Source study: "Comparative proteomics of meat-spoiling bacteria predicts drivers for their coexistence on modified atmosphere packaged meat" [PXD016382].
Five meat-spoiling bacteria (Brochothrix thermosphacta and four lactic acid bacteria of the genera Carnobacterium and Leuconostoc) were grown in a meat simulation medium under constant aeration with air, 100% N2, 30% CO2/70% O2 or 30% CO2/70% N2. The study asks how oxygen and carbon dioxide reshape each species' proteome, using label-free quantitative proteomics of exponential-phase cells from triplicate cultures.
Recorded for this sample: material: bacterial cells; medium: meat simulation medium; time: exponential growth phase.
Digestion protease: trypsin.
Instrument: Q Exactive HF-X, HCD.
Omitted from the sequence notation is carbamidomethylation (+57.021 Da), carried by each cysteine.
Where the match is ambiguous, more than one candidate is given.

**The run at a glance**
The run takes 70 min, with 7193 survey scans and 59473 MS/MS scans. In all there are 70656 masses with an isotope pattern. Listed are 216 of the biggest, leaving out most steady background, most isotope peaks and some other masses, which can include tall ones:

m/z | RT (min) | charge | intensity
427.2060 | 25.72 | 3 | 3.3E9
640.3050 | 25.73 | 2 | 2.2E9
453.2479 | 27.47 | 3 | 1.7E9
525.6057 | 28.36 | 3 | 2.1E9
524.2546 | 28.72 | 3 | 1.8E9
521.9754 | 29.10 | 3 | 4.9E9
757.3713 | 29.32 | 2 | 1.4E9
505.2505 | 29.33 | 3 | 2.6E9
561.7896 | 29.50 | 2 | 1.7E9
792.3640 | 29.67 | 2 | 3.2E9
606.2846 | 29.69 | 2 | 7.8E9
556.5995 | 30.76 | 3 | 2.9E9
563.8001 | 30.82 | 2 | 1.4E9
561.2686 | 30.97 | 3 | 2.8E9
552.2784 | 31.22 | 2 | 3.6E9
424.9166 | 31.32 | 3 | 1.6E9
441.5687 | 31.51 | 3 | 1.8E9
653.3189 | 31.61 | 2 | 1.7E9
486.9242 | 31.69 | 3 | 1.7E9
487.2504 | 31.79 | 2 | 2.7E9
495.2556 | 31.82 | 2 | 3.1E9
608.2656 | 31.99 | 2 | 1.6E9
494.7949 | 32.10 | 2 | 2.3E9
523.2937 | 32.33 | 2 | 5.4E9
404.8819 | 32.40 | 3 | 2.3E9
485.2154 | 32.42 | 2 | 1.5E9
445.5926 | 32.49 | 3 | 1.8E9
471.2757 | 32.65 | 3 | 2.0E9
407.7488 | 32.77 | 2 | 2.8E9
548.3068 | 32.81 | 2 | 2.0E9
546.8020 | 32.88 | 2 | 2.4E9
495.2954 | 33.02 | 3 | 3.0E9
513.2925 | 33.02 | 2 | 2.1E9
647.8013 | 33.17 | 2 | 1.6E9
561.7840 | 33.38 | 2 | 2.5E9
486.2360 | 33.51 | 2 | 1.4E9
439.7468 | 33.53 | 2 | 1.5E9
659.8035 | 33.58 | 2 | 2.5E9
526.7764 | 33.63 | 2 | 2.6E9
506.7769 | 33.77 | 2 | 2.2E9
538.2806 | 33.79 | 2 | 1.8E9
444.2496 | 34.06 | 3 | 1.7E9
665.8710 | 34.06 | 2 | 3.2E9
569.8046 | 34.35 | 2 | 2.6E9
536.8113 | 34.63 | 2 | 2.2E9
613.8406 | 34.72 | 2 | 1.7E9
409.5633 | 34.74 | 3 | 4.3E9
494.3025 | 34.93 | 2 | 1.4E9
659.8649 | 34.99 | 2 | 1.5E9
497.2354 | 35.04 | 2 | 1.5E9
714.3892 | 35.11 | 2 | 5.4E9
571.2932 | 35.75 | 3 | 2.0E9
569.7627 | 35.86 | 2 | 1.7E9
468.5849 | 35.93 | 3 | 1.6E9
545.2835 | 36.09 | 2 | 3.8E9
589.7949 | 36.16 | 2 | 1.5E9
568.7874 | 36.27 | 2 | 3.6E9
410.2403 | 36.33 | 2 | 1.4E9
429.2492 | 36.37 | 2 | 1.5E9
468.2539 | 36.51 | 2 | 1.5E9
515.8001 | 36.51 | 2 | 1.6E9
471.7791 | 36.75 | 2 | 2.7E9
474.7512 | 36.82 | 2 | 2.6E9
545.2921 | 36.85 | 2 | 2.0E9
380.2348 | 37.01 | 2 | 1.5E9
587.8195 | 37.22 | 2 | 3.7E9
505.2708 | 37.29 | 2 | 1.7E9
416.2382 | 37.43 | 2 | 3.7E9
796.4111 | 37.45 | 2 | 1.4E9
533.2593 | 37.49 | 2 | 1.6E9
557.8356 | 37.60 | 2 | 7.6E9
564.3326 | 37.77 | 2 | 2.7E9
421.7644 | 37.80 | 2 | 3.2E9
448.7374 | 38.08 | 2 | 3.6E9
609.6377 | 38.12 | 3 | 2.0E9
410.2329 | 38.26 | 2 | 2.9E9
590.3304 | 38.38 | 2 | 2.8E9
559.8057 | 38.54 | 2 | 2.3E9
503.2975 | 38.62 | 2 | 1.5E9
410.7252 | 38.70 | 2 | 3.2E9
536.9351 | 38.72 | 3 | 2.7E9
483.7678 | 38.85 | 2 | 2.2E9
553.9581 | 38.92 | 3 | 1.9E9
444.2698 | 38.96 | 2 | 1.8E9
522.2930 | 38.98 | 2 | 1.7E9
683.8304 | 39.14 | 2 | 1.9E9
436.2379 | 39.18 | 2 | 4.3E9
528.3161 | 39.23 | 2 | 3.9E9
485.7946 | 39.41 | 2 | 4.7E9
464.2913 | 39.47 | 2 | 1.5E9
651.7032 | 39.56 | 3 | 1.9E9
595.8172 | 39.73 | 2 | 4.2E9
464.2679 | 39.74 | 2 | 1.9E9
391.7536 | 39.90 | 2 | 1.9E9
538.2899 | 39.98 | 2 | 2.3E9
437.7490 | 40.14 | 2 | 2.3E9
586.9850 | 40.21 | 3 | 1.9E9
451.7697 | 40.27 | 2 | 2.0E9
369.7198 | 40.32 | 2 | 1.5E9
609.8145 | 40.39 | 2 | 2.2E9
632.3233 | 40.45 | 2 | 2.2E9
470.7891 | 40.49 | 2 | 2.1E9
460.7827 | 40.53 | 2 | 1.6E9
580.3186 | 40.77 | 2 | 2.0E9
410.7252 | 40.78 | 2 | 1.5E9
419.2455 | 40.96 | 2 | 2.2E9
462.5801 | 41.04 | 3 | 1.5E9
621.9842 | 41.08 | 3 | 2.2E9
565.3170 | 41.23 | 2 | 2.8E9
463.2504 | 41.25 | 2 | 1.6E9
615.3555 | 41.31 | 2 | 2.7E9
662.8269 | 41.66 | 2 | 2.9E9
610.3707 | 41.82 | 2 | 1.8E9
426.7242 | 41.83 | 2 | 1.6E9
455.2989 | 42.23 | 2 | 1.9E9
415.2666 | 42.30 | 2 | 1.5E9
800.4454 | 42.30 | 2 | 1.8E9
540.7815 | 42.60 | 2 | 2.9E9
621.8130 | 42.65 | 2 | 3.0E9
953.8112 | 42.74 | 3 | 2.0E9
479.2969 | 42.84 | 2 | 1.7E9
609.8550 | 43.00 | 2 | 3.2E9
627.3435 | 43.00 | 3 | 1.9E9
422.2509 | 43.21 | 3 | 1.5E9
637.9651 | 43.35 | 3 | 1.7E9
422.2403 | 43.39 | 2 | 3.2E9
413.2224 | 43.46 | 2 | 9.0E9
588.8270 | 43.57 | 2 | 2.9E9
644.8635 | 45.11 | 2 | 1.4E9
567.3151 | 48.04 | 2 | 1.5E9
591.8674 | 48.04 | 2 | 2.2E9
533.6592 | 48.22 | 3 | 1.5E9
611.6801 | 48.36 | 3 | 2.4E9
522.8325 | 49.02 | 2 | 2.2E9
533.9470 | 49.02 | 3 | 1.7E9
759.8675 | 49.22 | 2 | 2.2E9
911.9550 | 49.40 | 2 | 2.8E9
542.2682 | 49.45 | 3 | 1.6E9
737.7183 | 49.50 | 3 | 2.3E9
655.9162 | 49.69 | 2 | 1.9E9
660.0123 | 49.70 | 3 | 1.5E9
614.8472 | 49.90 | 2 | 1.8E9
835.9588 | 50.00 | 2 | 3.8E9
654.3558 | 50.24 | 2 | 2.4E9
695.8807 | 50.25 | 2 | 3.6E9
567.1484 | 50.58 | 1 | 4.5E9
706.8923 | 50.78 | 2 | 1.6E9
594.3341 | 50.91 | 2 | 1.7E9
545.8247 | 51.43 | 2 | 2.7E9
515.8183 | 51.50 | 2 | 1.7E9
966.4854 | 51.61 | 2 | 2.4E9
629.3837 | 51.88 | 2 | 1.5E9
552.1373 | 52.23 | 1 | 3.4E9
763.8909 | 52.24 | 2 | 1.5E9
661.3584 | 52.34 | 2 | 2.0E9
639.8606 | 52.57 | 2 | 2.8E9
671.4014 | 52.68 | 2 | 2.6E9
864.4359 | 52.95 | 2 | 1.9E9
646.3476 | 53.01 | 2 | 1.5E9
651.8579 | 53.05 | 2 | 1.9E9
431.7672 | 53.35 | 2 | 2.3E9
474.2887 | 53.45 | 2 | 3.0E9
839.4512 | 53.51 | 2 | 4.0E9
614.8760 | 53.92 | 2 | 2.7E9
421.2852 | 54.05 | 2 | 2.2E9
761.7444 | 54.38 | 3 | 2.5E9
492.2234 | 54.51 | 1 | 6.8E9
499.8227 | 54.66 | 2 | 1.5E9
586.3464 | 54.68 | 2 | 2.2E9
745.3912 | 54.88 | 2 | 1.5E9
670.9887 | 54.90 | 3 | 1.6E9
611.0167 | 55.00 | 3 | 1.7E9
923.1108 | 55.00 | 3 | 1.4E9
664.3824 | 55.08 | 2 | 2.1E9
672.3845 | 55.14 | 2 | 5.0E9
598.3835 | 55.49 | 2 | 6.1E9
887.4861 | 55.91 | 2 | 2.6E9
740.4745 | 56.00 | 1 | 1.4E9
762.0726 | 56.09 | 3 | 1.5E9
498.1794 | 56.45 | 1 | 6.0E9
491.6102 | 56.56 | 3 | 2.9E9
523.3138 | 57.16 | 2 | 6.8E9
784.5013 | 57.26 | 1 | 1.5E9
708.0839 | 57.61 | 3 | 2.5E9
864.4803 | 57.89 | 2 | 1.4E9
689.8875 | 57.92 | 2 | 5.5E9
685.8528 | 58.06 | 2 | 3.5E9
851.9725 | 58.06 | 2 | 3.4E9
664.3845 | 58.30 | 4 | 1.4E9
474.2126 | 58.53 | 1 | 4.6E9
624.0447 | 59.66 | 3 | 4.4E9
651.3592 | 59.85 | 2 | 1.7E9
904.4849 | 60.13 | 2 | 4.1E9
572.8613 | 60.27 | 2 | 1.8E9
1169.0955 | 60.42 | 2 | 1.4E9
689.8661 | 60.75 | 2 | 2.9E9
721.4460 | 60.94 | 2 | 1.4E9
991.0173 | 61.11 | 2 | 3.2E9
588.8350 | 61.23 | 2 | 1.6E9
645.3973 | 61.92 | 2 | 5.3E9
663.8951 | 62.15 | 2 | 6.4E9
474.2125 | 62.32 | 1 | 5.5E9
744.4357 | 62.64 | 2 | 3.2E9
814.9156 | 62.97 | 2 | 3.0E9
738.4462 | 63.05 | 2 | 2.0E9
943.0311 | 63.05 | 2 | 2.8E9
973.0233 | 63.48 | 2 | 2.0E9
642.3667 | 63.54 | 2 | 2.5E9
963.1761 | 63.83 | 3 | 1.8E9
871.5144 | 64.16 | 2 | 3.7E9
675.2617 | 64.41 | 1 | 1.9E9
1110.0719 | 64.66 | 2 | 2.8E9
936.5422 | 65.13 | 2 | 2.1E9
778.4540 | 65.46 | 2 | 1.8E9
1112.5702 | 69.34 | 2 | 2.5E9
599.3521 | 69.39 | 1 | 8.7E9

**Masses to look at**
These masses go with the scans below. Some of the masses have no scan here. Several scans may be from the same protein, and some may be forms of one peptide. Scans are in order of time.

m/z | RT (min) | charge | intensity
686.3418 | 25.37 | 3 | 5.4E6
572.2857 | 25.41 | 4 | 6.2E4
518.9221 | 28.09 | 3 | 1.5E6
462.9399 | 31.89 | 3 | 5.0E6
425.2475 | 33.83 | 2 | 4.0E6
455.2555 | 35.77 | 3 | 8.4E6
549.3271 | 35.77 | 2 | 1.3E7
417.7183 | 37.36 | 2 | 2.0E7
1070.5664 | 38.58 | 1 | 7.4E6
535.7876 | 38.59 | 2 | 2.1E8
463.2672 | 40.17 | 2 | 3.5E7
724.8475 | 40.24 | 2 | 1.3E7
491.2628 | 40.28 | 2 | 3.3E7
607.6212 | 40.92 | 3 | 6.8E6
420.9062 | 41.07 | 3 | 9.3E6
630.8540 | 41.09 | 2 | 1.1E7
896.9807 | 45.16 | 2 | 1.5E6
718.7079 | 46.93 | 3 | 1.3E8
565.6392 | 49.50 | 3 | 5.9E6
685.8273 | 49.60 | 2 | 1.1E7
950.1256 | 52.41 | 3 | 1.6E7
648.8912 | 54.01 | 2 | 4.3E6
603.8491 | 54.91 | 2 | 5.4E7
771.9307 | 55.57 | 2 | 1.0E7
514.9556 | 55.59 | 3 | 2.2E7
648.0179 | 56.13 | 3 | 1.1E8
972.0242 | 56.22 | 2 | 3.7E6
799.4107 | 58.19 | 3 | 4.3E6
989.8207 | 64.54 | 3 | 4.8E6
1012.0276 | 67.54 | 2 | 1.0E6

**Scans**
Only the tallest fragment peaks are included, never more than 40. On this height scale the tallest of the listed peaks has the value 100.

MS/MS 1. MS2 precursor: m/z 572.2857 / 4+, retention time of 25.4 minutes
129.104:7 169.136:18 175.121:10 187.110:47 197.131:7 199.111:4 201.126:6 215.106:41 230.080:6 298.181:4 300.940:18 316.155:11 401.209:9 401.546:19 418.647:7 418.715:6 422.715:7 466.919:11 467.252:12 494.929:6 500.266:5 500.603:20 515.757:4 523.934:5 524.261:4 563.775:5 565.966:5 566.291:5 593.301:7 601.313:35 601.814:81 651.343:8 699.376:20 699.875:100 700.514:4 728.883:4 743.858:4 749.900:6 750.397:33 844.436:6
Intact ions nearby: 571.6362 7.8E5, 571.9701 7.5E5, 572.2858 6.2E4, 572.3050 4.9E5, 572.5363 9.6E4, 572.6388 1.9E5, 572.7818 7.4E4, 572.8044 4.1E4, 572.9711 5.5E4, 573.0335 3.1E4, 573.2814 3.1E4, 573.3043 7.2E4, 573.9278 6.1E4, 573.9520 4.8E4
Possible peptides: no confident match

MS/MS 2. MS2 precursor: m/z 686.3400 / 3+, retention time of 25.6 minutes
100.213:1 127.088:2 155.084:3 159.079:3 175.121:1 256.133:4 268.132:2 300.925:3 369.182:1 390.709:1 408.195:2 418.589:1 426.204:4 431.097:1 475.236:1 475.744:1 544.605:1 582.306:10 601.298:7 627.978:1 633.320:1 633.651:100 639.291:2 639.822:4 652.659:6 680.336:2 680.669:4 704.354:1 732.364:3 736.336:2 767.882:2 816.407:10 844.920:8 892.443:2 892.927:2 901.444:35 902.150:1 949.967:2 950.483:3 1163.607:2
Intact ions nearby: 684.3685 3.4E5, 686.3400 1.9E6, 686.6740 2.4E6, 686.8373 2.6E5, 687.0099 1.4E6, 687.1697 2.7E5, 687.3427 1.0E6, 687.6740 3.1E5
Possible peptides: no peptide assigned

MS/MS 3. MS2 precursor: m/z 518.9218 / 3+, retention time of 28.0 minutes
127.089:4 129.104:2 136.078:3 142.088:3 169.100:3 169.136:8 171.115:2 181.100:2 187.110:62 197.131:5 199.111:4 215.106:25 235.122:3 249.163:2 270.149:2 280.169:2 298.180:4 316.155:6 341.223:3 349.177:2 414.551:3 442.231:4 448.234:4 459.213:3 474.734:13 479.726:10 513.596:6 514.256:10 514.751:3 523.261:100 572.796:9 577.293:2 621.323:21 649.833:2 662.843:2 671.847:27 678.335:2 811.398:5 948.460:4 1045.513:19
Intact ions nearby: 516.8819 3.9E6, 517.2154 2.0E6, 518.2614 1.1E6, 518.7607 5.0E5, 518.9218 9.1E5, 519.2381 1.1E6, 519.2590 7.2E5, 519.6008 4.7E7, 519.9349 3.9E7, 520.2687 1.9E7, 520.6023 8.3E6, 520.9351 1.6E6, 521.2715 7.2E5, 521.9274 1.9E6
Possible peptides: unassigned

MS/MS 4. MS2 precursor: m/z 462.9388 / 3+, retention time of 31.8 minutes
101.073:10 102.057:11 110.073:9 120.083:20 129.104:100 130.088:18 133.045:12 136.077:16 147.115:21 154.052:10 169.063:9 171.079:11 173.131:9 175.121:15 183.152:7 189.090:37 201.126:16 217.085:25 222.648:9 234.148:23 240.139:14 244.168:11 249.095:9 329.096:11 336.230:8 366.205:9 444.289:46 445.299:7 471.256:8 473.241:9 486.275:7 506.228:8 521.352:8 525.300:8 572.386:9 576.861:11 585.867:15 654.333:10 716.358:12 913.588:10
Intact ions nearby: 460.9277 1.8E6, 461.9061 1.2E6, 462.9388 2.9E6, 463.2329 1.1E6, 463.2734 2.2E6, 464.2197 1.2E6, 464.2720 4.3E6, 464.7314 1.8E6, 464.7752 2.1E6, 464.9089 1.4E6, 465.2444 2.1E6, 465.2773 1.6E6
Possible peptides:
1. SEEKLEVKPLSK - 99%
From: DUF3899 domain-containing protein (CKN69_08180, A0A5F0N1L2)
Explained peaks: 102.057 = imm. E | 129.104 = y1-H2O | 130.088 = y1-NH3 | 147.115 = y1 | 189.090 = a2 | 217.085 = b2 | 222.648 = y4^2 | 234.148 = y2 | 336.230 = y6^2 | 444.289 = y4 | 572.386 = y5 | 576.861 = y10-H2O^2 | 585.867 = y10^2 | 716.358 = b6 | 913.588 = y8

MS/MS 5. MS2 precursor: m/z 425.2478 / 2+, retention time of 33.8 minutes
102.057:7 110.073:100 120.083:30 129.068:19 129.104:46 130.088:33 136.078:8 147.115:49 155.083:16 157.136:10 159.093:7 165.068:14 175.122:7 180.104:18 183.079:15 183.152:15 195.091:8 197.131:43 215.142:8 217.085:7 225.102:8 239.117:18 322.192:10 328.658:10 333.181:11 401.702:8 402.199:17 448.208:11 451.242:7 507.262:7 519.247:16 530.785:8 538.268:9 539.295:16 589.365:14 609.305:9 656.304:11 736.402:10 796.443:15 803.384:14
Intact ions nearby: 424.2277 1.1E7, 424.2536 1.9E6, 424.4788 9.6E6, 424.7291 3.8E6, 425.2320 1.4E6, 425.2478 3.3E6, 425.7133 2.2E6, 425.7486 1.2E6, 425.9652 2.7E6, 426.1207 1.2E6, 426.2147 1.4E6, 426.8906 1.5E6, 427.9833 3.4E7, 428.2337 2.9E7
Possible peptides:
1. LM(+15.99)TEVIK - 95%
From: Peptidase M28 (CKN69_08215, A0A7Z8CZ77)
Explained peaks: 102.057 = imm. E | 130.088 = y1-NH3 | 147.115 = y1 | 589.365 = y5 | 736.402 = y6

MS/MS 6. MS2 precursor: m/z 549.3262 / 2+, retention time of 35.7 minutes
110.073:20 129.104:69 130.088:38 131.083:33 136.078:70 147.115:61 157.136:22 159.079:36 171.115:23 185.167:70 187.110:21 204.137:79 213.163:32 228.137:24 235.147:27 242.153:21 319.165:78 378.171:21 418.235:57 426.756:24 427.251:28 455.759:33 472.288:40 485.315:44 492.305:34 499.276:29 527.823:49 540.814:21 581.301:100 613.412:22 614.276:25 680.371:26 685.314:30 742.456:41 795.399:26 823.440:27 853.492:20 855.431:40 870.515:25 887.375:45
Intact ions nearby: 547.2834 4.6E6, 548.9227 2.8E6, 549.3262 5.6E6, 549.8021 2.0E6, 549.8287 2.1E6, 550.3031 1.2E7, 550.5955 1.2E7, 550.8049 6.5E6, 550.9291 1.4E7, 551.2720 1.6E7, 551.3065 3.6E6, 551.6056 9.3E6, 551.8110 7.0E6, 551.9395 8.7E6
Possible peptides: no confident match

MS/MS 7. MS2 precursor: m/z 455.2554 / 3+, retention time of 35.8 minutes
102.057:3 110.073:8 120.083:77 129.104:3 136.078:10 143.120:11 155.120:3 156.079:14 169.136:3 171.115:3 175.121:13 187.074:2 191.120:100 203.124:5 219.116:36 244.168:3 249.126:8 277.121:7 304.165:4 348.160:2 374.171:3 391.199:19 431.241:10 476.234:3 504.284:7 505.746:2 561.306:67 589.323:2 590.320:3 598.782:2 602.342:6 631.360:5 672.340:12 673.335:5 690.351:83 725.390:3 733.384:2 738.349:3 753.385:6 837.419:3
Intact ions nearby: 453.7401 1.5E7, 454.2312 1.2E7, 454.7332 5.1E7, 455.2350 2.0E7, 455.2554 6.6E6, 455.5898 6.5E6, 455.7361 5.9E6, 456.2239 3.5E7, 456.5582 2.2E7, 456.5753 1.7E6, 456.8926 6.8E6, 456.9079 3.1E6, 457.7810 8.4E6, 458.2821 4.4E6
Possible peptides:
1. VKDVYQSIANAR - 90%
From: Heme chaperone HemW (CKN69_09510, A0A7Z8CYW0)
Explained peaks: 136.078 = imm. Y | 175.121 = y1 | 431.241 = y4 | 631.360 = y6 | 733.384 = b6

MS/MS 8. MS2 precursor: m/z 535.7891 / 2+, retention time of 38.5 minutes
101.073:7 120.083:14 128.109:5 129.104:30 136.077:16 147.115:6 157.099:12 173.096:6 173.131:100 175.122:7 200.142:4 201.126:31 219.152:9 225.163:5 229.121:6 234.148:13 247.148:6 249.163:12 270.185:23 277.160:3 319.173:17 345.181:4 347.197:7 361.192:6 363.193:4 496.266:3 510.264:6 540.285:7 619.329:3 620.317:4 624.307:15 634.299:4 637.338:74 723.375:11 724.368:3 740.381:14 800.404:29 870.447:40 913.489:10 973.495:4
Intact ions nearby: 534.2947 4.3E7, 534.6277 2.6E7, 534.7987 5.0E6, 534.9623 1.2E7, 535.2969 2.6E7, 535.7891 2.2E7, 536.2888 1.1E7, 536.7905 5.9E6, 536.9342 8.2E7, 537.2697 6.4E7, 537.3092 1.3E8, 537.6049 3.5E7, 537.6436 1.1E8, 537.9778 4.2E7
Possible peptides:
1. TVFVNYAEK - 99%
From: Peptidase M28 (CKN69_08215, A0A7Z8CZ77)
Explained peaks: 120.083 = imm. F | 129.104 = y1-H2O | 136.077 = imm. Y | 147.115 = y1 | 173.131 = a2 | 201.126 = b2 | 219.152 = internal-VF-CO | 247.148 = internal-VF | 347.197 = y3 | 361.192 = internal-FVN | 510.264 = y4 | 624.307 = y5 | 723.375 = y6 | 724.368 = b6 | 870.447 = y7

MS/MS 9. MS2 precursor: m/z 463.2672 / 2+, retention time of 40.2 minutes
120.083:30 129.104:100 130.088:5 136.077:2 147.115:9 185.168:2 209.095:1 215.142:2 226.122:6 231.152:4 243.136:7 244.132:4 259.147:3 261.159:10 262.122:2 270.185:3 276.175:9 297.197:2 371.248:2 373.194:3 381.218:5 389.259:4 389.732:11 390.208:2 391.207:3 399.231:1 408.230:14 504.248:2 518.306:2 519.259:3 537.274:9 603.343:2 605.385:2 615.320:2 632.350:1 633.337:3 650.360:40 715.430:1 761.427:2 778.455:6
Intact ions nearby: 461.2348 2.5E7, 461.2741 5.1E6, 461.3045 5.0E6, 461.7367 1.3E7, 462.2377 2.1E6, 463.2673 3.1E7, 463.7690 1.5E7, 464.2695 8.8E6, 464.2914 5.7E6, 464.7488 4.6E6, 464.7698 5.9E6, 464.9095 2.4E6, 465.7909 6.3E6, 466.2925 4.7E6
Possible peptides:
1. FKLEFNK - 99%
From: Uncharacterized protein (MX635_04245, A0AAW8RBD8)
Explained peaks: 120.083 = imm. F | 129.104 = y1-H2O | 130.088 = y1-NH3 | 147.115 = y1 | 215.142 = internal-LE-CO | 243.136 = internal-LE | 244.132 = y2-NH3 | 259.147 = b2-NH3 | 261.159 = y2 | 262.122 = internal-FN | 276.175 = b2 | 371.248 = b3-H2O | 381.218 = y6-NH3^2 | 389.259 = b3 | 389.732 = y6^2 | 390.208 = internal-LEF | 408.230 = y3 | 504.248 = internal-LEFN | 518.306 = b4 | 519.259 = y4-H2O | 537.274 = y4 | 632.350 = y5-H2O | 633.337 = y5-NH3 | 650.360 = y5 | 761.427 = y6-NH3 | 778.455 = y6

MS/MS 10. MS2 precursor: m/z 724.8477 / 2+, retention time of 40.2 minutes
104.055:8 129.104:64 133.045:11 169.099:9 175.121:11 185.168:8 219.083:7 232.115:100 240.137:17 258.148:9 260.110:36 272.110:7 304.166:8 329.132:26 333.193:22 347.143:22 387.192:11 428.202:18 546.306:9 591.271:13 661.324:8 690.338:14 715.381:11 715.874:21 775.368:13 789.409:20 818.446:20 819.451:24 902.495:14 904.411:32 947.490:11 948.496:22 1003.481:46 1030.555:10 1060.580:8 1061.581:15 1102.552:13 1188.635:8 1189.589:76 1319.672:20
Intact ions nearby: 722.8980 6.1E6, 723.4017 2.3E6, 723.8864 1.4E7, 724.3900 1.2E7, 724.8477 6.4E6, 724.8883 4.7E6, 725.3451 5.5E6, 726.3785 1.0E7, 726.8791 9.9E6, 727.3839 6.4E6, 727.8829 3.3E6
Possible peptides:
1. CVSVVENDLEER - 99%
From: Uncharacterized protein (MX635_04245, A0AAW8RBD8)
Explained peaks: 133.045 = a1 | 175.121 = y1 | 232.115 = a2 | 260.110 = b2 | 304.166 = y2 | 329.132 = b3-H2O | 347.143 = b3 | 428.202 = b4-H2O | 661.324 = y5 | 775.368 = y6 | 904.411 = y7 | 1003.481 = y8 | 1102.552 = y9 | 1189.589 = y10
Probably mixed in: KEELEGSLLDASR [z=2] - 258.148 = b2 | 333.193 = y3 | 387.192 = b3 | 818.446 = y8 | 947.490 = y9 | 1060.580 = y10

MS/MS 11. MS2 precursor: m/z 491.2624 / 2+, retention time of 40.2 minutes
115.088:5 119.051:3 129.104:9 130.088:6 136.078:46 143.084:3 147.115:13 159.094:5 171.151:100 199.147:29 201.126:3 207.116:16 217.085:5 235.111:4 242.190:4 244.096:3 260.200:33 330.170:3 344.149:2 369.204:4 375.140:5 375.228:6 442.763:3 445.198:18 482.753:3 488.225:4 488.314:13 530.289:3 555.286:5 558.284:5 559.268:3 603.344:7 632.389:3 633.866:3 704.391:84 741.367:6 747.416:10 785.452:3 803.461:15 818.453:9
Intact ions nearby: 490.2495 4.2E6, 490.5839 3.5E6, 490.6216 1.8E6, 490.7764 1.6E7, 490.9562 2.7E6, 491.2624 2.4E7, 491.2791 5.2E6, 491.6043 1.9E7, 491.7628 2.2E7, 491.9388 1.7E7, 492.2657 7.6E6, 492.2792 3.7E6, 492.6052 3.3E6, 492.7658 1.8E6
Possible peptides:
1. YADQMLIK - 99%
From: Uncharacterized protein (MX635_04245, A0AAW8RBD8)
Explained peaks: 129.104 = y1-H2O | 130.088 = y1-NH3 | 136.078 = imm. Y | 147.115 = y1 | 207.116 = a2 | 235.111 = b2 | 242.190 = y2-H2O | 260.200 = y2 | 375.140 = internal-DQM | 482.753 = parent-NH3^2 | 488.225 = internal-DQML | 632.389 = y5 | 747.416 = y6 | 818.453 = y7

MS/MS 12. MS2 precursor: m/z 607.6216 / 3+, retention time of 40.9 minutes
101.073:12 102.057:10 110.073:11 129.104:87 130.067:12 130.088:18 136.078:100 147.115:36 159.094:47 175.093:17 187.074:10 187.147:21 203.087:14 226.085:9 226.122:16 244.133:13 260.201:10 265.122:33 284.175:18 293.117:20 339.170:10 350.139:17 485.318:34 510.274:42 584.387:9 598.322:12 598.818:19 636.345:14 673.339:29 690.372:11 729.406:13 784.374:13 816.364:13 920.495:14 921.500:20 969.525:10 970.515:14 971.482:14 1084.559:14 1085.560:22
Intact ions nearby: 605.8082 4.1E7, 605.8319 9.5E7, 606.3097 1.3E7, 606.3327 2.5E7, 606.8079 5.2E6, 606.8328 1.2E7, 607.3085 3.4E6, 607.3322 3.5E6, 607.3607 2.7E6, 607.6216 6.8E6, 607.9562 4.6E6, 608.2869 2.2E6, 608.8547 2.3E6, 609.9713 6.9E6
Possible peptides:
1. QNLYGEEWQYPEHK - 90%
From: Uncharacterized protein (MX635_04245, A0AAW8RBD8)
Explained peaks: 101.073 = a1 | 110.073 = imm. H | 130.088 = y1-NH3 | 136.078 = imm. Y | 147.115 = y1 | 159.094 = imm. W | 226.085 = b2-NH3 | 284.175 = y2 | 339.170 = b3-NH3 | 510.274 = y4 | 673.339 = y5 | 784.374 = y6-NH3 | 816.364 = b7-H2O

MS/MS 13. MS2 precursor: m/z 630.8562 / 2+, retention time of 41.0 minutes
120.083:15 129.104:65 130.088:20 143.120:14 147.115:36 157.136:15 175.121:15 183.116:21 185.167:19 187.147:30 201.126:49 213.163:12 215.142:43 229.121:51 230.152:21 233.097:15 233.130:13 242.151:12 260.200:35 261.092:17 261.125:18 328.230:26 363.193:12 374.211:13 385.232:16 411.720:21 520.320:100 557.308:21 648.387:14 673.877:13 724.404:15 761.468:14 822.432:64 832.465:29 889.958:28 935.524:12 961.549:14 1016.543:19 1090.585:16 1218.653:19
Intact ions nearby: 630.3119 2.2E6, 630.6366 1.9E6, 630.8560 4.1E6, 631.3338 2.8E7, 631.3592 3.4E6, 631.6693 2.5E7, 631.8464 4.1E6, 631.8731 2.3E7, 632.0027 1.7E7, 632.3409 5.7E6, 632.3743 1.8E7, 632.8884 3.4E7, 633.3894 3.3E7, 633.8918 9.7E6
Possible peptides:
1. MEEKELQLLK - 90%
From: Peptidase M28 (CKN69_08215, A0A7Z8CZ77)
Explained peaks: 130.088 = y1-NH3 | 147.115 = y1 | 233.097 = a2 | 260.200 = y2 | 261.092 = b2

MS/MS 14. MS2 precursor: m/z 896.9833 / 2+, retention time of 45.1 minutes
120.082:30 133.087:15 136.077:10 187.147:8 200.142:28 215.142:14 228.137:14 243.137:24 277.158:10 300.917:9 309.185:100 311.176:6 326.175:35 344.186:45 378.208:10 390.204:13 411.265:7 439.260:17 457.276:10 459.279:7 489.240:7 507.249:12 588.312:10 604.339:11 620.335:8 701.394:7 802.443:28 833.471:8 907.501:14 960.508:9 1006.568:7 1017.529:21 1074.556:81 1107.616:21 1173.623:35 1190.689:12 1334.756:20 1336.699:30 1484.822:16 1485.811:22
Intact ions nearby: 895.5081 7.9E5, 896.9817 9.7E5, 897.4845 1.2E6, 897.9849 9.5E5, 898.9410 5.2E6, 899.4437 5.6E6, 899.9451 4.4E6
Possible peptides:
1. IETIYVGGGTPTTLNEK - 99%
From: Heme chaperone HemW (CKN69_09510, A0A7Z8CYW0)
Explained peaks: 136.077 = imm. Y | 200.142 = internal-LN-CO | 215.142 = a2 | 228.137 = internal-LN | 243.137 = b2 | 277.158 = internal-IY | 326.175 = b3-H2O | 344.186 = b3 | 378.208 = internal-TIY | 390.204 = y3 | 439.260 = b4-H2O | 457.276 = b4 | 507.249 = internal-ETIY | 604.339 = y5 | 620.335 = b5 | 701.394 = b6-H2O | 802.443 = y7 | 960.508 = y9 | 1017.529 = y10 | 1074.556 = y11 | 1173.623 = y12 | 1336.699 = y13

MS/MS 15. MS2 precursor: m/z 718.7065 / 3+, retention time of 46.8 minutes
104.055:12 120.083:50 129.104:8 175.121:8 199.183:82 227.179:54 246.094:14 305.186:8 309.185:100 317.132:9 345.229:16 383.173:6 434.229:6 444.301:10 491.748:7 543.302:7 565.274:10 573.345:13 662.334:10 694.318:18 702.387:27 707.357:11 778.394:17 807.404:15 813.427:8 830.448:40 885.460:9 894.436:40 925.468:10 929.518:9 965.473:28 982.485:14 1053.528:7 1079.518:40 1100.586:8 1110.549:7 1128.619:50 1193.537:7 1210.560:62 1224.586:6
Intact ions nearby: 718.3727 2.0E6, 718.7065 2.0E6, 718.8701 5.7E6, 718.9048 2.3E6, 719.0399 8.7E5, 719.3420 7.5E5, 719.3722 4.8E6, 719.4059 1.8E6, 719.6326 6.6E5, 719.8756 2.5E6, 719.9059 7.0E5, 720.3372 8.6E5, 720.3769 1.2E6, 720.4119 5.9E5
Possible peptides:
1. ASSHPNIAFGAGNVQEEVGLR isolated at M+1 - 99%
From: Peptidase M28 (CKN69_08215, A0A7Z8CZ77)
Explained peaks: 120.083 = imm. F | 175.121 = y1 | 345.229 = y3 | 383.173 = b4 | 444.301 = y4 | 491.748 = b10^2 | 543.302 = internal-PNIAF | 573.345 = y5 | 662.334 = b14^2 | 702.387 = y6 | 707.357 = b7 | 778.394 = b8 | 813.427 = y7-NH3 | 830.448 = y7 | 925.468 = b9 | 929.518 = y8 | 982.485 = b10 | 1053.528 = b11 | 1100.586 = y10 | 1110.549 = b12 | 1224.586 = b13

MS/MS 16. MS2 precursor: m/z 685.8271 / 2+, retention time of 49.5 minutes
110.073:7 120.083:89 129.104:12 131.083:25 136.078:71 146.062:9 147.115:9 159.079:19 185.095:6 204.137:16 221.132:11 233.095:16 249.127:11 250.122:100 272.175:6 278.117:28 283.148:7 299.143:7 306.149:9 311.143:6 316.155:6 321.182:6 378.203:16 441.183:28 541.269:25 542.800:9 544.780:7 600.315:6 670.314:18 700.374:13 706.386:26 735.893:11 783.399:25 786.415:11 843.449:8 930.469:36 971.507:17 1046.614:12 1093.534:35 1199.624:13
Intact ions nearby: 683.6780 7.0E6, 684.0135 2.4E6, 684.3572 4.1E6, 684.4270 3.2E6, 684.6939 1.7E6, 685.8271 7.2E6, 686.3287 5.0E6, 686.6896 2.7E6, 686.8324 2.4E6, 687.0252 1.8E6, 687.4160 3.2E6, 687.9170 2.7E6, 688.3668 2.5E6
Possible peptides:
1. NYYFLEYGSSK - 99%
From: Uncharacterized protein (MX635_04245, A0AAW8RBD8)
Explained peaks: 120.083 = imm. F | 129.104 = y1-H2O | 136.078 = imm. Y | 147.115 = y1 | 250.122 = a2 | 278.117 = b2 | 283.148 = internal-YF-CO | 311.143 = internal-YF | 321.182 = y3 | 378.203 = y4 | 441.183 = b3 | 541.269 = y5 | 670.314 = y6 | 783.399 = y7 | 930.469 = y8 | 1093.534 = y9

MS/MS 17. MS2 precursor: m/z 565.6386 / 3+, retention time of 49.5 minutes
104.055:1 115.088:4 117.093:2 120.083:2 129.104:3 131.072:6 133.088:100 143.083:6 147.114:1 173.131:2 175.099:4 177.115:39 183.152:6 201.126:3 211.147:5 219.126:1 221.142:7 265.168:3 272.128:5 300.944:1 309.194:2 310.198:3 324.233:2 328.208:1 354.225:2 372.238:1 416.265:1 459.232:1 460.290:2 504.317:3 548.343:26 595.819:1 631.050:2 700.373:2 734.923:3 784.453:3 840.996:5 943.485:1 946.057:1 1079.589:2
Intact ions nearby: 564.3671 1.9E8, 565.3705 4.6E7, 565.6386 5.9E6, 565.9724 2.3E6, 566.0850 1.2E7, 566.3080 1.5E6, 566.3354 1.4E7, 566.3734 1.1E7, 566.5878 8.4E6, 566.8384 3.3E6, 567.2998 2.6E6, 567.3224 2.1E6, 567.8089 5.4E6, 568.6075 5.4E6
Possible peptides:
1. LSMGVQSFNDDLLKK - 60%
2. none of these - 40%
From: Heme chaperone HemW (CKN69_09510, A0A7Z8CYW0), if the peptide is right
Explained peaks: 104.055 = imm. M | 120.083 = imm. F | 147.114 = y1 | 173.131 = a2 | 201.126 = b2 | 1079.589 = y9

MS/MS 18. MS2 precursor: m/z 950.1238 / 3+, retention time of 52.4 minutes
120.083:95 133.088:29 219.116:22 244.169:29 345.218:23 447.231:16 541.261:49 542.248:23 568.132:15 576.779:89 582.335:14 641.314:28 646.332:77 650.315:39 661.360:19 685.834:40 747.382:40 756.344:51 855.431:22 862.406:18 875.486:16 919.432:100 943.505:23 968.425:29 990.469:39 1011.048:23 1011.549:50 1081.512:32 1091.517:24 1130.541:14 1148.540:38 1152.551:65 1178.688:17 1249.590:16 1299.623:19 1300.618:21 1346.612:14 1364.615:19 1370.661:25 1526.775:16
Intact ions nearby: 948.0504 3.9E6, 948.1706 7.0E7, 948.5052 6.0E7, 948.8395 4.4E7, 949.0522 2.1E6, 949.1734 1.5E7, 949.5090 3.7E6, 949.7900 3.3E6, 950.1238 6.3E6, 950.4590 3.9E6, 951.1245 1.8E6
Possible peptides:
1. TATHMVDPDIAFALDTGTAGDTPGM(+15.99)TPK isolated at M+1 - 75%
2. TATHMVDPDIAFALDTGTAGDTP(+15.99)GMTPK isolated at M+1 - 25%
The peaks do not settle the modification site.
From: a variant or close relative of Peptidase M28 (CKN69_08215, A0A7Z8CZ77)
Explained peaks for the first candidate: 120.083 = imm. F | 219.116 = internal-AF | 244.169 = y2 | 345.218 = y3 | 447.231 = internal-DIAF | 541.261 = b10^2 | 542.248 = b5 | 576.779 = b11^2 | 582.335 = y6-CH4SO | 641.314 = b6 | 646.332 = y6 | 650.315 = b12^2 | 685.834 = b13^2 | 747.382 = y7 | 756.344 = b7 | 855.431 = y9-CH4SO | 862.406 = y8 | 919.432 = y9 | 968.425 = b9 | 990.469 = y10 | 1081.512 = b10 | 1091.517 = y11 | 1148.540 = y12 | 1152.551 = b11 | 1249.590 = y13 | 1299.623 = b12 | 1300.618 = y14-CH4SO | 1346.612 = y14-H2O | 1364.615 = y14 | 1370.661 = b13

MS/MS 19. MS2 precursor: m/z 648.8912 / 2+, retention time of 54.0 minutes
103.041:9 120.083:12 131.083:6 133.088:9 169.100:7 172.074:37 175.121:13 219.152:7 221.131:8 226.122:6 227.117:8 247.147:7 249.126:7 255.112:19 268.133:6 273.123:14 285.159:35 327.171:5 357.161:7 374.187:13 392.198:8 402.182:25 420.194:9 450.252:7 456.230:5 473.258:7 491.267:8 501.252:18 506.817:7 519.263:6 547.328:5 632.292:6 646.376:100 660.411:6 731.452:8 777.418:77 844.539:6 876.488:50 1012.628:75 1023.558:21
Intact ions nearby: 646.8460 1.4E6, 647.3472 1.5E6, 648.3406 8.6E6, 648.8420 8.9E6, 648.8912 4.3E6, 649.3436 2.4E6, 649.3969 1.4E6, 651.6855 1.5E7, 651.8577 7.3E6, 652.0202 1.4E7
Possible peptides:
1. NGIPALAITVATR - 90%
From: Peptidase M28 (CKN69_08215, A0A7Z8CZ77)
Explained peaks: 172.074 = b2 | 175.121 = y1 | 268.133 = b3-NH3 | 285.159 = b3 | 506.817 = y10^2 | 547.328 = y5 | 660.411 = y6 | 731.452 = y7 | 844.539 = y8 | 1012.628 = y10
Probably mixed in: GGGTFVMPVFQR [z=2] - 273.123 = b4 | 420.194 = b5 | 450.252 = y3 | 519.263 = b6 | 646.376 = y5 | 777.418 = y6 | 876.488 = y7 | 1023.558 = y8

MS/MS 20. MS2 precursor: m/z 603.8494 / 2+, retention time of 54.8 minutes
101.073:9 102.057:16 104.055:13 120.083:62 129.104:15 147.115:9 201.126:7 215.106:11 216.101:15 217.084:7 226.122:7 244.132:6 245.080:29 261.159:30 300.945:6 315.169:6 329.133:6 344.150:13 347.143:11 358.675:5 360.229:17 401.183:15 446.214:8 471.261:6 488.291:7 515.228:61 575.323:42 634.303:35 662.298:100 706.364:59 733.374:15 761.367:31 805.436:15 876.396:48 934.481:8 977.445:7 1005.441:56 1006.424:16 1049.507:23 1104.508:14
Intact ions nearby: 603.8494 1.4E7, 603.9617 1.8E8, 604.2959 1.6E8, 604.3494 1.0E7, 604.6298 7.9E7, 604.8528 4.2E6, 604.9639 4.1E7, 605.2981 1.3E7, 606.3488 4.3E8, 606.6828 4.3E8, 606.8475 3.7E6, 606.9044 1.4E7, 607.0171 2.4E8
Possible peptides:
1. ISFDGLGSVIAK - 60%
2. none of these - 40%
From: Peptidase M28 (CKN69_08215, A0A7Z8CZ77), if the peptide is right
Explained peaks: 120.083 = imm. F | 147.115 = y1 | 201.126 = b2

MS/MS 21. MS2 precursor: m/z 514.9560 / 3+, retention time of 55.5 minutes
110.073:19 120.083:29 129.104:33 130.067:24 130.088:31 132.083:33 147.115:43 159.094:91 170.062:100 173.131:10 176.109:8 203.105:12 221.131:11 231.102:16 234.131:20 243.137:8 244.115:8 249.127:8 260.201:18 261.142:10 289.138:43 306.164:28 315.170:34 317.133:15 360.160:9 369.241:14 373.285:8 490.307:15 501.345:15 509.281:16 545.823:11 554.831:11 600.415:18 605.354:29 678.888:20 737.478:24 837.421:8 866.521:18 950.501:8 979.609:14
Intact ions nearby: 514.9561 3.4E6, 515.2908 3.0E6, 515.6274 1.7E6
Possible peptides:
1. WFTELEHVQLLK - 99%
From: Uncharacterized protein (MX635_04245, A0AAW8RBD8)
Explained peaks: 110.073 = imm. H | 120.083 = imm. F | 129.104 = y1-H2O | 130.088 = y1-NH3 | 147.115 = y1 | 159.094 = imm. W | 203.105 = internal-TE-CO | 221.131 = internal-FT-CO | 231.102 = internal-TE | 243.137 = internal-EL | 249.127 = internal-FT | 260.201 = y2 | 306.164 = a2 | 369.241 = y6^2 | 373.285 = y3 | 490.307 = y8^2 | 501.345 = y4 | 509.281 = parent-NH3^3 | 545.823 = y9-H2O^2 | 554.831 = y9^2 | 600.415 = y5 | 605.354 = y10^2 | 678.888 = y11^2 | 737.478 = y6 | 866.521 = y7 | 979.609 = y8

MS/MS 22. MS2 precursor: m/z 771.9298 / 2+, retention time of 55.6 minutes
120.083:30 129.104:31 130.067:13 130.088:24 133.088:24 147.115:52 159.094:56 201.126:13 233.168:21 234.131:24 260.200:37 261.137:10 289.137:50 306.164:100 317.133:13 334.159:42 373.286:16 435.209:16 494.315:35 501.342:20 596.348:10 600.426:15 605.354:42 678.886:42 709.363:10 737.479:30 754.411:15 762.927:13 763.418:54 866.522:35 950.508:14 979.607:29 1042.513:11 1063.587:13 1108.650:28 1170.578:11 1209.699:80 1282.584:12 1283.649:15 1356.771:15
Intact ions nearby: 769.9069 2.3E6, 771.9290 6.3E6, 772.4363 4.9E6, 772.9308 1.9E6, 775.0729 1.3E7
The same neutral mass as scan 21, in a different charge state and at about the same time. The peaks in common include that scan's y2, y3, y4, y6, y7, y8, y10^2 and y11^2.
Possible peptides:
1. WFTELEHVQLLK - 99%
From: Uncharacterized protein (MX635_04245, A0AAW8RBD8)
Explained peaks: 120.083 = imm. F | 129.104 = y1-H2O | 130.088 = y1-NH3 | 147.115 = y1 | 159.094 = imm. W | 260.200 = y2 | 306.164 = a2 | 334.159 = b2 | 373.286 = y3 | 435.209 = b3 | 501.342 = y4 | 596.348 = y10-H2O^2 | 605.354 = y10^2 | 678.886 = y11^2 | 737.479 = y6 | 762.927 = parent-H2O^2 | 763.418 = parent-NH3^2 | 866.522 = y7 | 979.607 = y8 | 1042.513 = b8 | 1108.650 = y9 | 1170.578 = b9 | 1209.699 = y10 | 1283.649 = b10 | 1356.771 = y11

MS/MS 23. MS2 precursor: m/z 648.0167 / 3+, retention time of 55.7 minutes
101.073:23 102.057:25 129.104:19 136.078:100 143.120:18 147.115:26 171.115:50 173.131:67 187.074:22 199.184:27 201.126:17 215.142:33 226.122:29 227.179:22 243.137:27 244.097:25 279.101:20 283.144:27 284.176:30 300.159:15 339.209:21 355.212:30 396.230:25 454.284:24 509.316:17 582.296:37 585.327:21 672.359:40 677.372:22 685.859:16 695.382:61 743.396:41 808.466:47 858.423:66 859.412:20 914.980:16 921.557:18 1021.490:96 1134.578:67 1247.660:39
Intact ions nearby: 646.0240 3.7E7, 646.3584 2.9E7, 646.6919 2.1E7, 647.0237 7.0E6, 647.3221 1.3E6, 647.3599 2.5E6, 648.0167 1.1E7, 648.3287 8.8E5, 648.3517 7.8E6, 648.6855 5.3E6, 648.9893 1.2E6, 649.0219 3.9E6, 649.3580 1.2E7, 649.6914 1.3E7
Possible peptides:
1. LGEGPQIIIYDASMVAHK - 99%
From: Peptidase M28 (CKN69_08215, A0A7Z8CZ77)
Explained peaks: 101.073 = imm. Q | 102.057 = imm. E | 129.104 = y1-H2O | 136.078 = imm. Y | 143.120 = a2 | 147.115 = y1 | 171.115 = b2 | 187.074 = internal-GE | 199.184 = internal-II-CO | 226.122 = internal-PQ | 227.179 = internal-II | 244.097 = internal-GEG | 279.101 = internal-YD | 283.144 = internal-GPQ | 284.176 = y2 | 300.159 = b3 | 339.209 = internal-PQI | 355.212 = y3 | 396.230 = internal-GPQI | 454.284 = y4 | 582.296 = b6 | 585.327 = y5 | 672.359 = y6 | 677.372 = b7-H2O | 695.382 = b7 | 743.396 = y7 | 808.466 = b8 | 858.423 = y8 | 914.980 = y17^2 | 921.557 = b9 | 1021.490 = y9 | 1134.578 = y10 | 1247.660 = y11

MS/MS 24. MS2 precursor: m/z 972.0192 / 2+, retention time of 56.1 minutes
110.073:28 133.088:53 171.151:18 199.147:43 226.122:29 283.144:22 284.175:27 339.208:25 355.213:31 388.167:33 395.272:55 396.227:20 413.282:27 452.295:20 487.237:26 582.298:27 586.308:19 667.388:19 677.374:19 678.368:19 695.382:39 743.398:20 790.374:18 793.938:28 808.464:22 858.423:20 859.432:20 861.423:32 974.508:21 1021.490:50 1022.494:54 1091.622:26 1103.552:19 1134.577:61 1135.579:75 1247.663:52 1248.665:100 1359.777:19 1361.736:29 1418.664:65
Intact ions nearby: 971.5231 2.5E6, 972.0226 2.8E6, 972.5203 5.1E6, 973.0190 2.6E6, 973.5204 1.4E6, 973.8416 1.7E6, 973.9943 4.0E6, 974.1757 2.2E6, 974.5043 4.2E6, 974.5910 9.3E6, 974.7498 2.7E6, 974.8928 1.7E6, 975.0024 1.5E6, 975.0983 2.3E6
Possible peptides:
1. LGEGPQIIIYDASMVAHK isolated at M+1 - 90%
From: Peptidase M28 (CKN69_08215, A0A7Z8CZ77)
Explained peaks: 110.073 = imm. H | 283.144 = internal-GPQ | 284.175 = y2 | 339.208 = internal-PQI | 355.213 = y3 | 396.227 = internal-GPQI | 452.295 = internal-PQII | 582.298 = b6 | 667.388 = a7 | 677.374 = b7-H2O | 695.382 = b7 | 743.398 = y7 | 808.464 = b8 | 858.423 = y8 | 859.432 = y8 M+1 | 1021.490 = y9 | 1022.494 = y9 M+1 | 1134.577 = y10 | 1135.579 = y10 M+1 | 1247.663 = y11 | 1248.665 = y11 M+1

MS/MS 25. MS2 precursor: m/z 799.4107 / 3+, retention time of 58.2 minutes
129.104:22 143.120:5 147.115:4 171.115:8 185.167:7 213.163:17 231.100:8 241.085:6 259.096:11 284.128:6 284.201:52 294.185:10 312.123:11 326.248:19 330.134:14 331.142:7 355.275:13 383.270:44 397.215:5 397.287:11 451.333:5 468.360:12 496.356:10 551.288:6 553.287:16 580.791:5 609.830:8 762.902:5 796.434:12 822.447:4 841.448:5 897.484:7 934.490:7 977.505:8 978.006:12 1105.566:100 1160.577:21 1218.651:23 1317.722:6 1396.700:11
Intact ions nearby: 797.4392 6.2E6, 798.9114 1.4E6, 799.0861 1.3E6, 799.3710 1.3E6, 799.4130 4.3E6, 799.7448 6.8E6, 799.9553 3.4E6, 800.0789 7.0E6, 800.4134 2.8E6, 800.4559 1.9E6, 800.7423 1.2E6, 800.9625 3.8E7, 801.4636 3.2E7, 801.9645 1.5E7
Possible peptides:
1. EEALSWGVKPGDMVTPYIEFK - 90%
From: Peptidase M28 (CKN69_08215, A0A7Z8CZ77)
Explained peaks: 129.104 = y1-H2O | 147.115 = y1 | 231.100 = a2 | 241.085 = b2-H2O | 259.096 = b2 | 294.185 = y2 | 312.123 = b3-H2O | 330.134 = b3 | 762.902 = y13^2 | 796.434 = y6 | 897.484 = y7 | 977.505 = y17^2 | 978.006 = y17^2 M+1 | 1396.700 = y12

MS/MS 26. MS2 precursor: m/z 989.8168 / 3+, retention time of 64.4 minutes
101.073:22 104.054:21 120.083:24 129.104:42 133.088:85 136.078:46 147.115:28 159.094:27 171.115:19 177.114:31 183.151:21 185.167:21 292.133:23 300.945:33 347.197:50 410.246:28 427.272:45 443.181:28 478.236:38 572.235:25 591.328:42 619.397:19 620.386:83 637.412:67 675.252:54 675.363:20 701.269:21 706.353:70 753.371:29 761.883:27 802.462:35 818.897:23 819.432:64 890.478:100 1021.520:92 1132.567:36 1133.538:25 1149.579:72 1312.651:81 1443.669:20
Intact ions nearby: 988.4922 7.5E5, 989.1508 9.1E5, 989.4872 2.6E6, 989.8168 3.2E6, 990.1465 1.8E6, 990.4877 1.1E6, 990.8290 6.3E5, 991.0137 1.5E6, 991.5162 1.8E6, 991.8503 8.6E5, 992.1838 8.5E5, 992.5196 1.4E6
Possible peptides:
1. QGKLPLPTEDEEANMYQMAIDLMAEK isolated at M+2 - 95%
From: Heme chaperone HemW (CKN69_09510, A0A7Z8CYW0)
Explained peaks: 101.073 = a1 | 104.054 = imm. M | 129.104 = y1-H2O | 136.078 = imm. Y | 147.115 = y1 | 292.133 = internal-YQ | 347.197 = y3 | 410.246 = b4-NH3 | 427.272 = b4 | 443.181 = internal-PTED | 478.236 = y4 | 591.328 = y5 | 619.397 = b6-H2O | 620.386 = b6-NH3 | 637.412 = b6 | 701.269 = internal-PTEDEE | 706.353 = y6 | 753.371 = b14-NH3^2 | 761.883 = b14^2 | 818.897 = b15-NH3^2 | 819.432 = y7 | 890.478 = y8 | 1021.520 = y9 | 1149.579 = y10 | 1312.651 = y11

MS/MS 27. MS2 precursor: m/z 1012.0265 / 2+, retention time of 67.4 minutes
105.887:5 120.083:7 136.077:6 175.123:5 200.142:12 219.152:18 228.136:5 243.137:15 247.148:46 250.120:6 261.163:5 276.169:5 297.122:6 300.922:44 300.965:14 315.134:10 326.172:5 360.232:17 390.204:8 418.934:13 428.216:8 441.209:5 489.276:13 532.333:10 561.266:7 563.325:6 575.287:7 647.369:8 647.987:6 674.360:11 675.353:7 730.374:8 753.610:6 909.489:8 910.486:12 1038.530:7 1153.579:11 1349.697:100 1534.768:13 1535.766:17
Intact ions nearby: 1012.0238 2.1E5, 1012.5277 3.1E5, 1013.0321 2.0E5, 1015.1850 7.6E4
Possible peptides:
1. VFLEGQPVDEYVDMLLR - 99%
From: Heme chaperone HemW (CKN69_09510, A0A7Z8CYW0)
Explained peaks: 120.083 = imm. F | 136.077 = imm. Y | 175.123 = y1 | 219.152 = a2 | 243.137 = internal-LE | 247.148 = b2 | 261.163 = internal-FL | 297.122 = internal-EGQ-H2O | 315.134 = internal-EGQ | 360.232 = b3 | 390.204 = internal-FLE | 428.216 = internal-LEGQ | 489.276 = b4 | 532.333 = y4 | 647.369 = y5 | 674.360 = b6 | 675.353 = y11^2 | 730.374 = y12-H2O^2 | 909.489 = y7 | 1038.530 = y8 | 1153.579 = y9 | 1349.697 = y11 | 1534.768 = y13 | 1535.766 = y13 M+1

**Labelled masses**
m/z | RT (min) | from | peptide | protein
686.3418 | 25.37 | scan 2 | not assigned | -
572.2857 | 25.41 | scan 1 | not assigned | -
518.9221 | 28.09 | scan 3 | not assigned | -
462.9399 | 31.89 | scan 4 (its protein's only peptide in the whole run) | SEEKLEVKPLSK | DUF3899 domain-containing protein (A0A5F0N1L2) (rests on one peptide)
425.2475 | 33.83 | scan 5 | LM(+15.99)TEVIK | Peptidase M28 (A0A7Z8CZ77)
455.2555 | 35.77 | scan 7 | VKDVYQSIANAR | Heme chaperone HemW (A0A7Z8CYW0)
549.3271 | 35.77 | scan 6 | not assigned | -
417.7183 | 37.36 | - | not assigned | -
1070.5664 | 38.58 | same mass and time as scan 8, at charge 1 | TVFVNYAEK | Peptidase M28 (A0A7Z8CZ77)
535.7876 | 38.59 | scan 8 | TVFVNYAEK | Peptidase M28 (A0A7Z8CZ77)
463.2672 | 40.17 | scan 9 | FKLEFNK | Uncharacterized protein (A0AAW8RBD8)
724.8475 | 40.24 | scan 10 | CVSVVENDLEER | Uncharacterized protein (A0AAW8RBD8)
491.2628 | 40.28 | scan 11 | YADQMLIK | Uncharacterized protein (A0AAW8RBD8)
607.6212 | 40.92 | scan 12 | QNLYGEEWQYPEHK | Uncharacterized protein (A0AAW8RBD8)
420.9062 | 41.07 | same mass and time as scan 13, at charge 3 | MEEKELQLLK | Peptidase M28 (A0A7Z8CZ77)
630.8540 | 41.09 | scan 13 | MEEKELQLLK | Peptidase M28 (A0A7Z8CZ77)
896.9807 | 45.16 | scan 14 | IETIYVGGGTPTTLNEK | Heme chaperone HemW (A0A7Z8CYW0)
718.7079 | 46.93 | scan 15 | ASSHPNIAFGAGNVQEEVGLR isolated at M+1 | Peptidase M28 (A0A7Z8CZ77)
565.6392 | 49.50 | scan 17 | LSMGVQSFNDDLLKK (uncertain) | Heme chaperone HemW (A0A7Z8CYW0), if the peptide is right
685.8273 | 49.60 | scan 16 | NYYFLEYGSSK | Uncharacterized protein (A0AAW8RBD8)
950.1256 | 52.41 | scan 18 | TATHMVDPDIAFALDTGTAGDTPGM(+15.99)TPK isolated at M+1 (site uncertain) | a variant or close relative of Peptidase M28 (A0A7Z8CZ77)
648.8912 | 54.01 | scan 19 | NGIPALAITVATR | Peptidase M28 (A0A7Z8CZ77)
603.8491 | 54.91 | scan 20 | ISFDGLGSVIAK (uncertain) | Peptidase M28 (A0A7Z8CZ77), if the peptide is right
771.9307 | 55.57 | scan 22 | WFTELEHVQLLK | Uncharacterized protein (A0AAW8RBD8)
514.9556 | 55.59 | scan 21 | WFTELEHVQLLK | Uncharacterized protein (A0AAW8RBD8)
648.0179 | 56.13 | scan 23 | LGEGPQIIIYDASMVAHK | Peptidase M28 (A0A7Z8CZ77)
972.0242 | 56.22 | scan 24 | LGEGPQIIIYDASMVAHK isolated at M+1 | Peptidase M28 (A0A7Z8CZ77)
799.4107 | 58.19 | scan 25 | EEALSWGVKPGDMVTPYIEFK | Peptidase M28 (A0A7Z8CZ77)
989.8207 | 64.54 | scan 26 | QGKLPLPTEDEEANMYQMAIDLMAEK isolated at M+2 | Heme chaperone HemW (A0A7Z8CYW0)
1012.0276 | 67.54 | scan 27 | VFLEGQPVDEYVDMLLR | Heme chaperone HemW (A0A7Z8CYW0)

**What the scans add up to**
- Scans 5, 8, 13, 15, 18, 19, 23, 24 and 25: 8 peptides of Peptidase M28 (CKN69_08215, A0A7Z8CZ77) or of its close relatives. Scan 20 may belong here too.
- Scans 7, 14, 26 and 27: 4 peptides of Heme chaperone HemW (CKN69_09510, A0A7Z8CYW0). These scans cover residues 23-39, 53-69, 136-147 and 204-229 of its 380 residues. Scan 17 may belong here too.
- Scans 9, 10, 11, 12, 16, 21 and 22: 6 peptides of Uncharacterized protein (MX635_04245, A0AAW8RBD8). These scans cover residues 3-32, 48-69 and 97-108 of its 114 residues.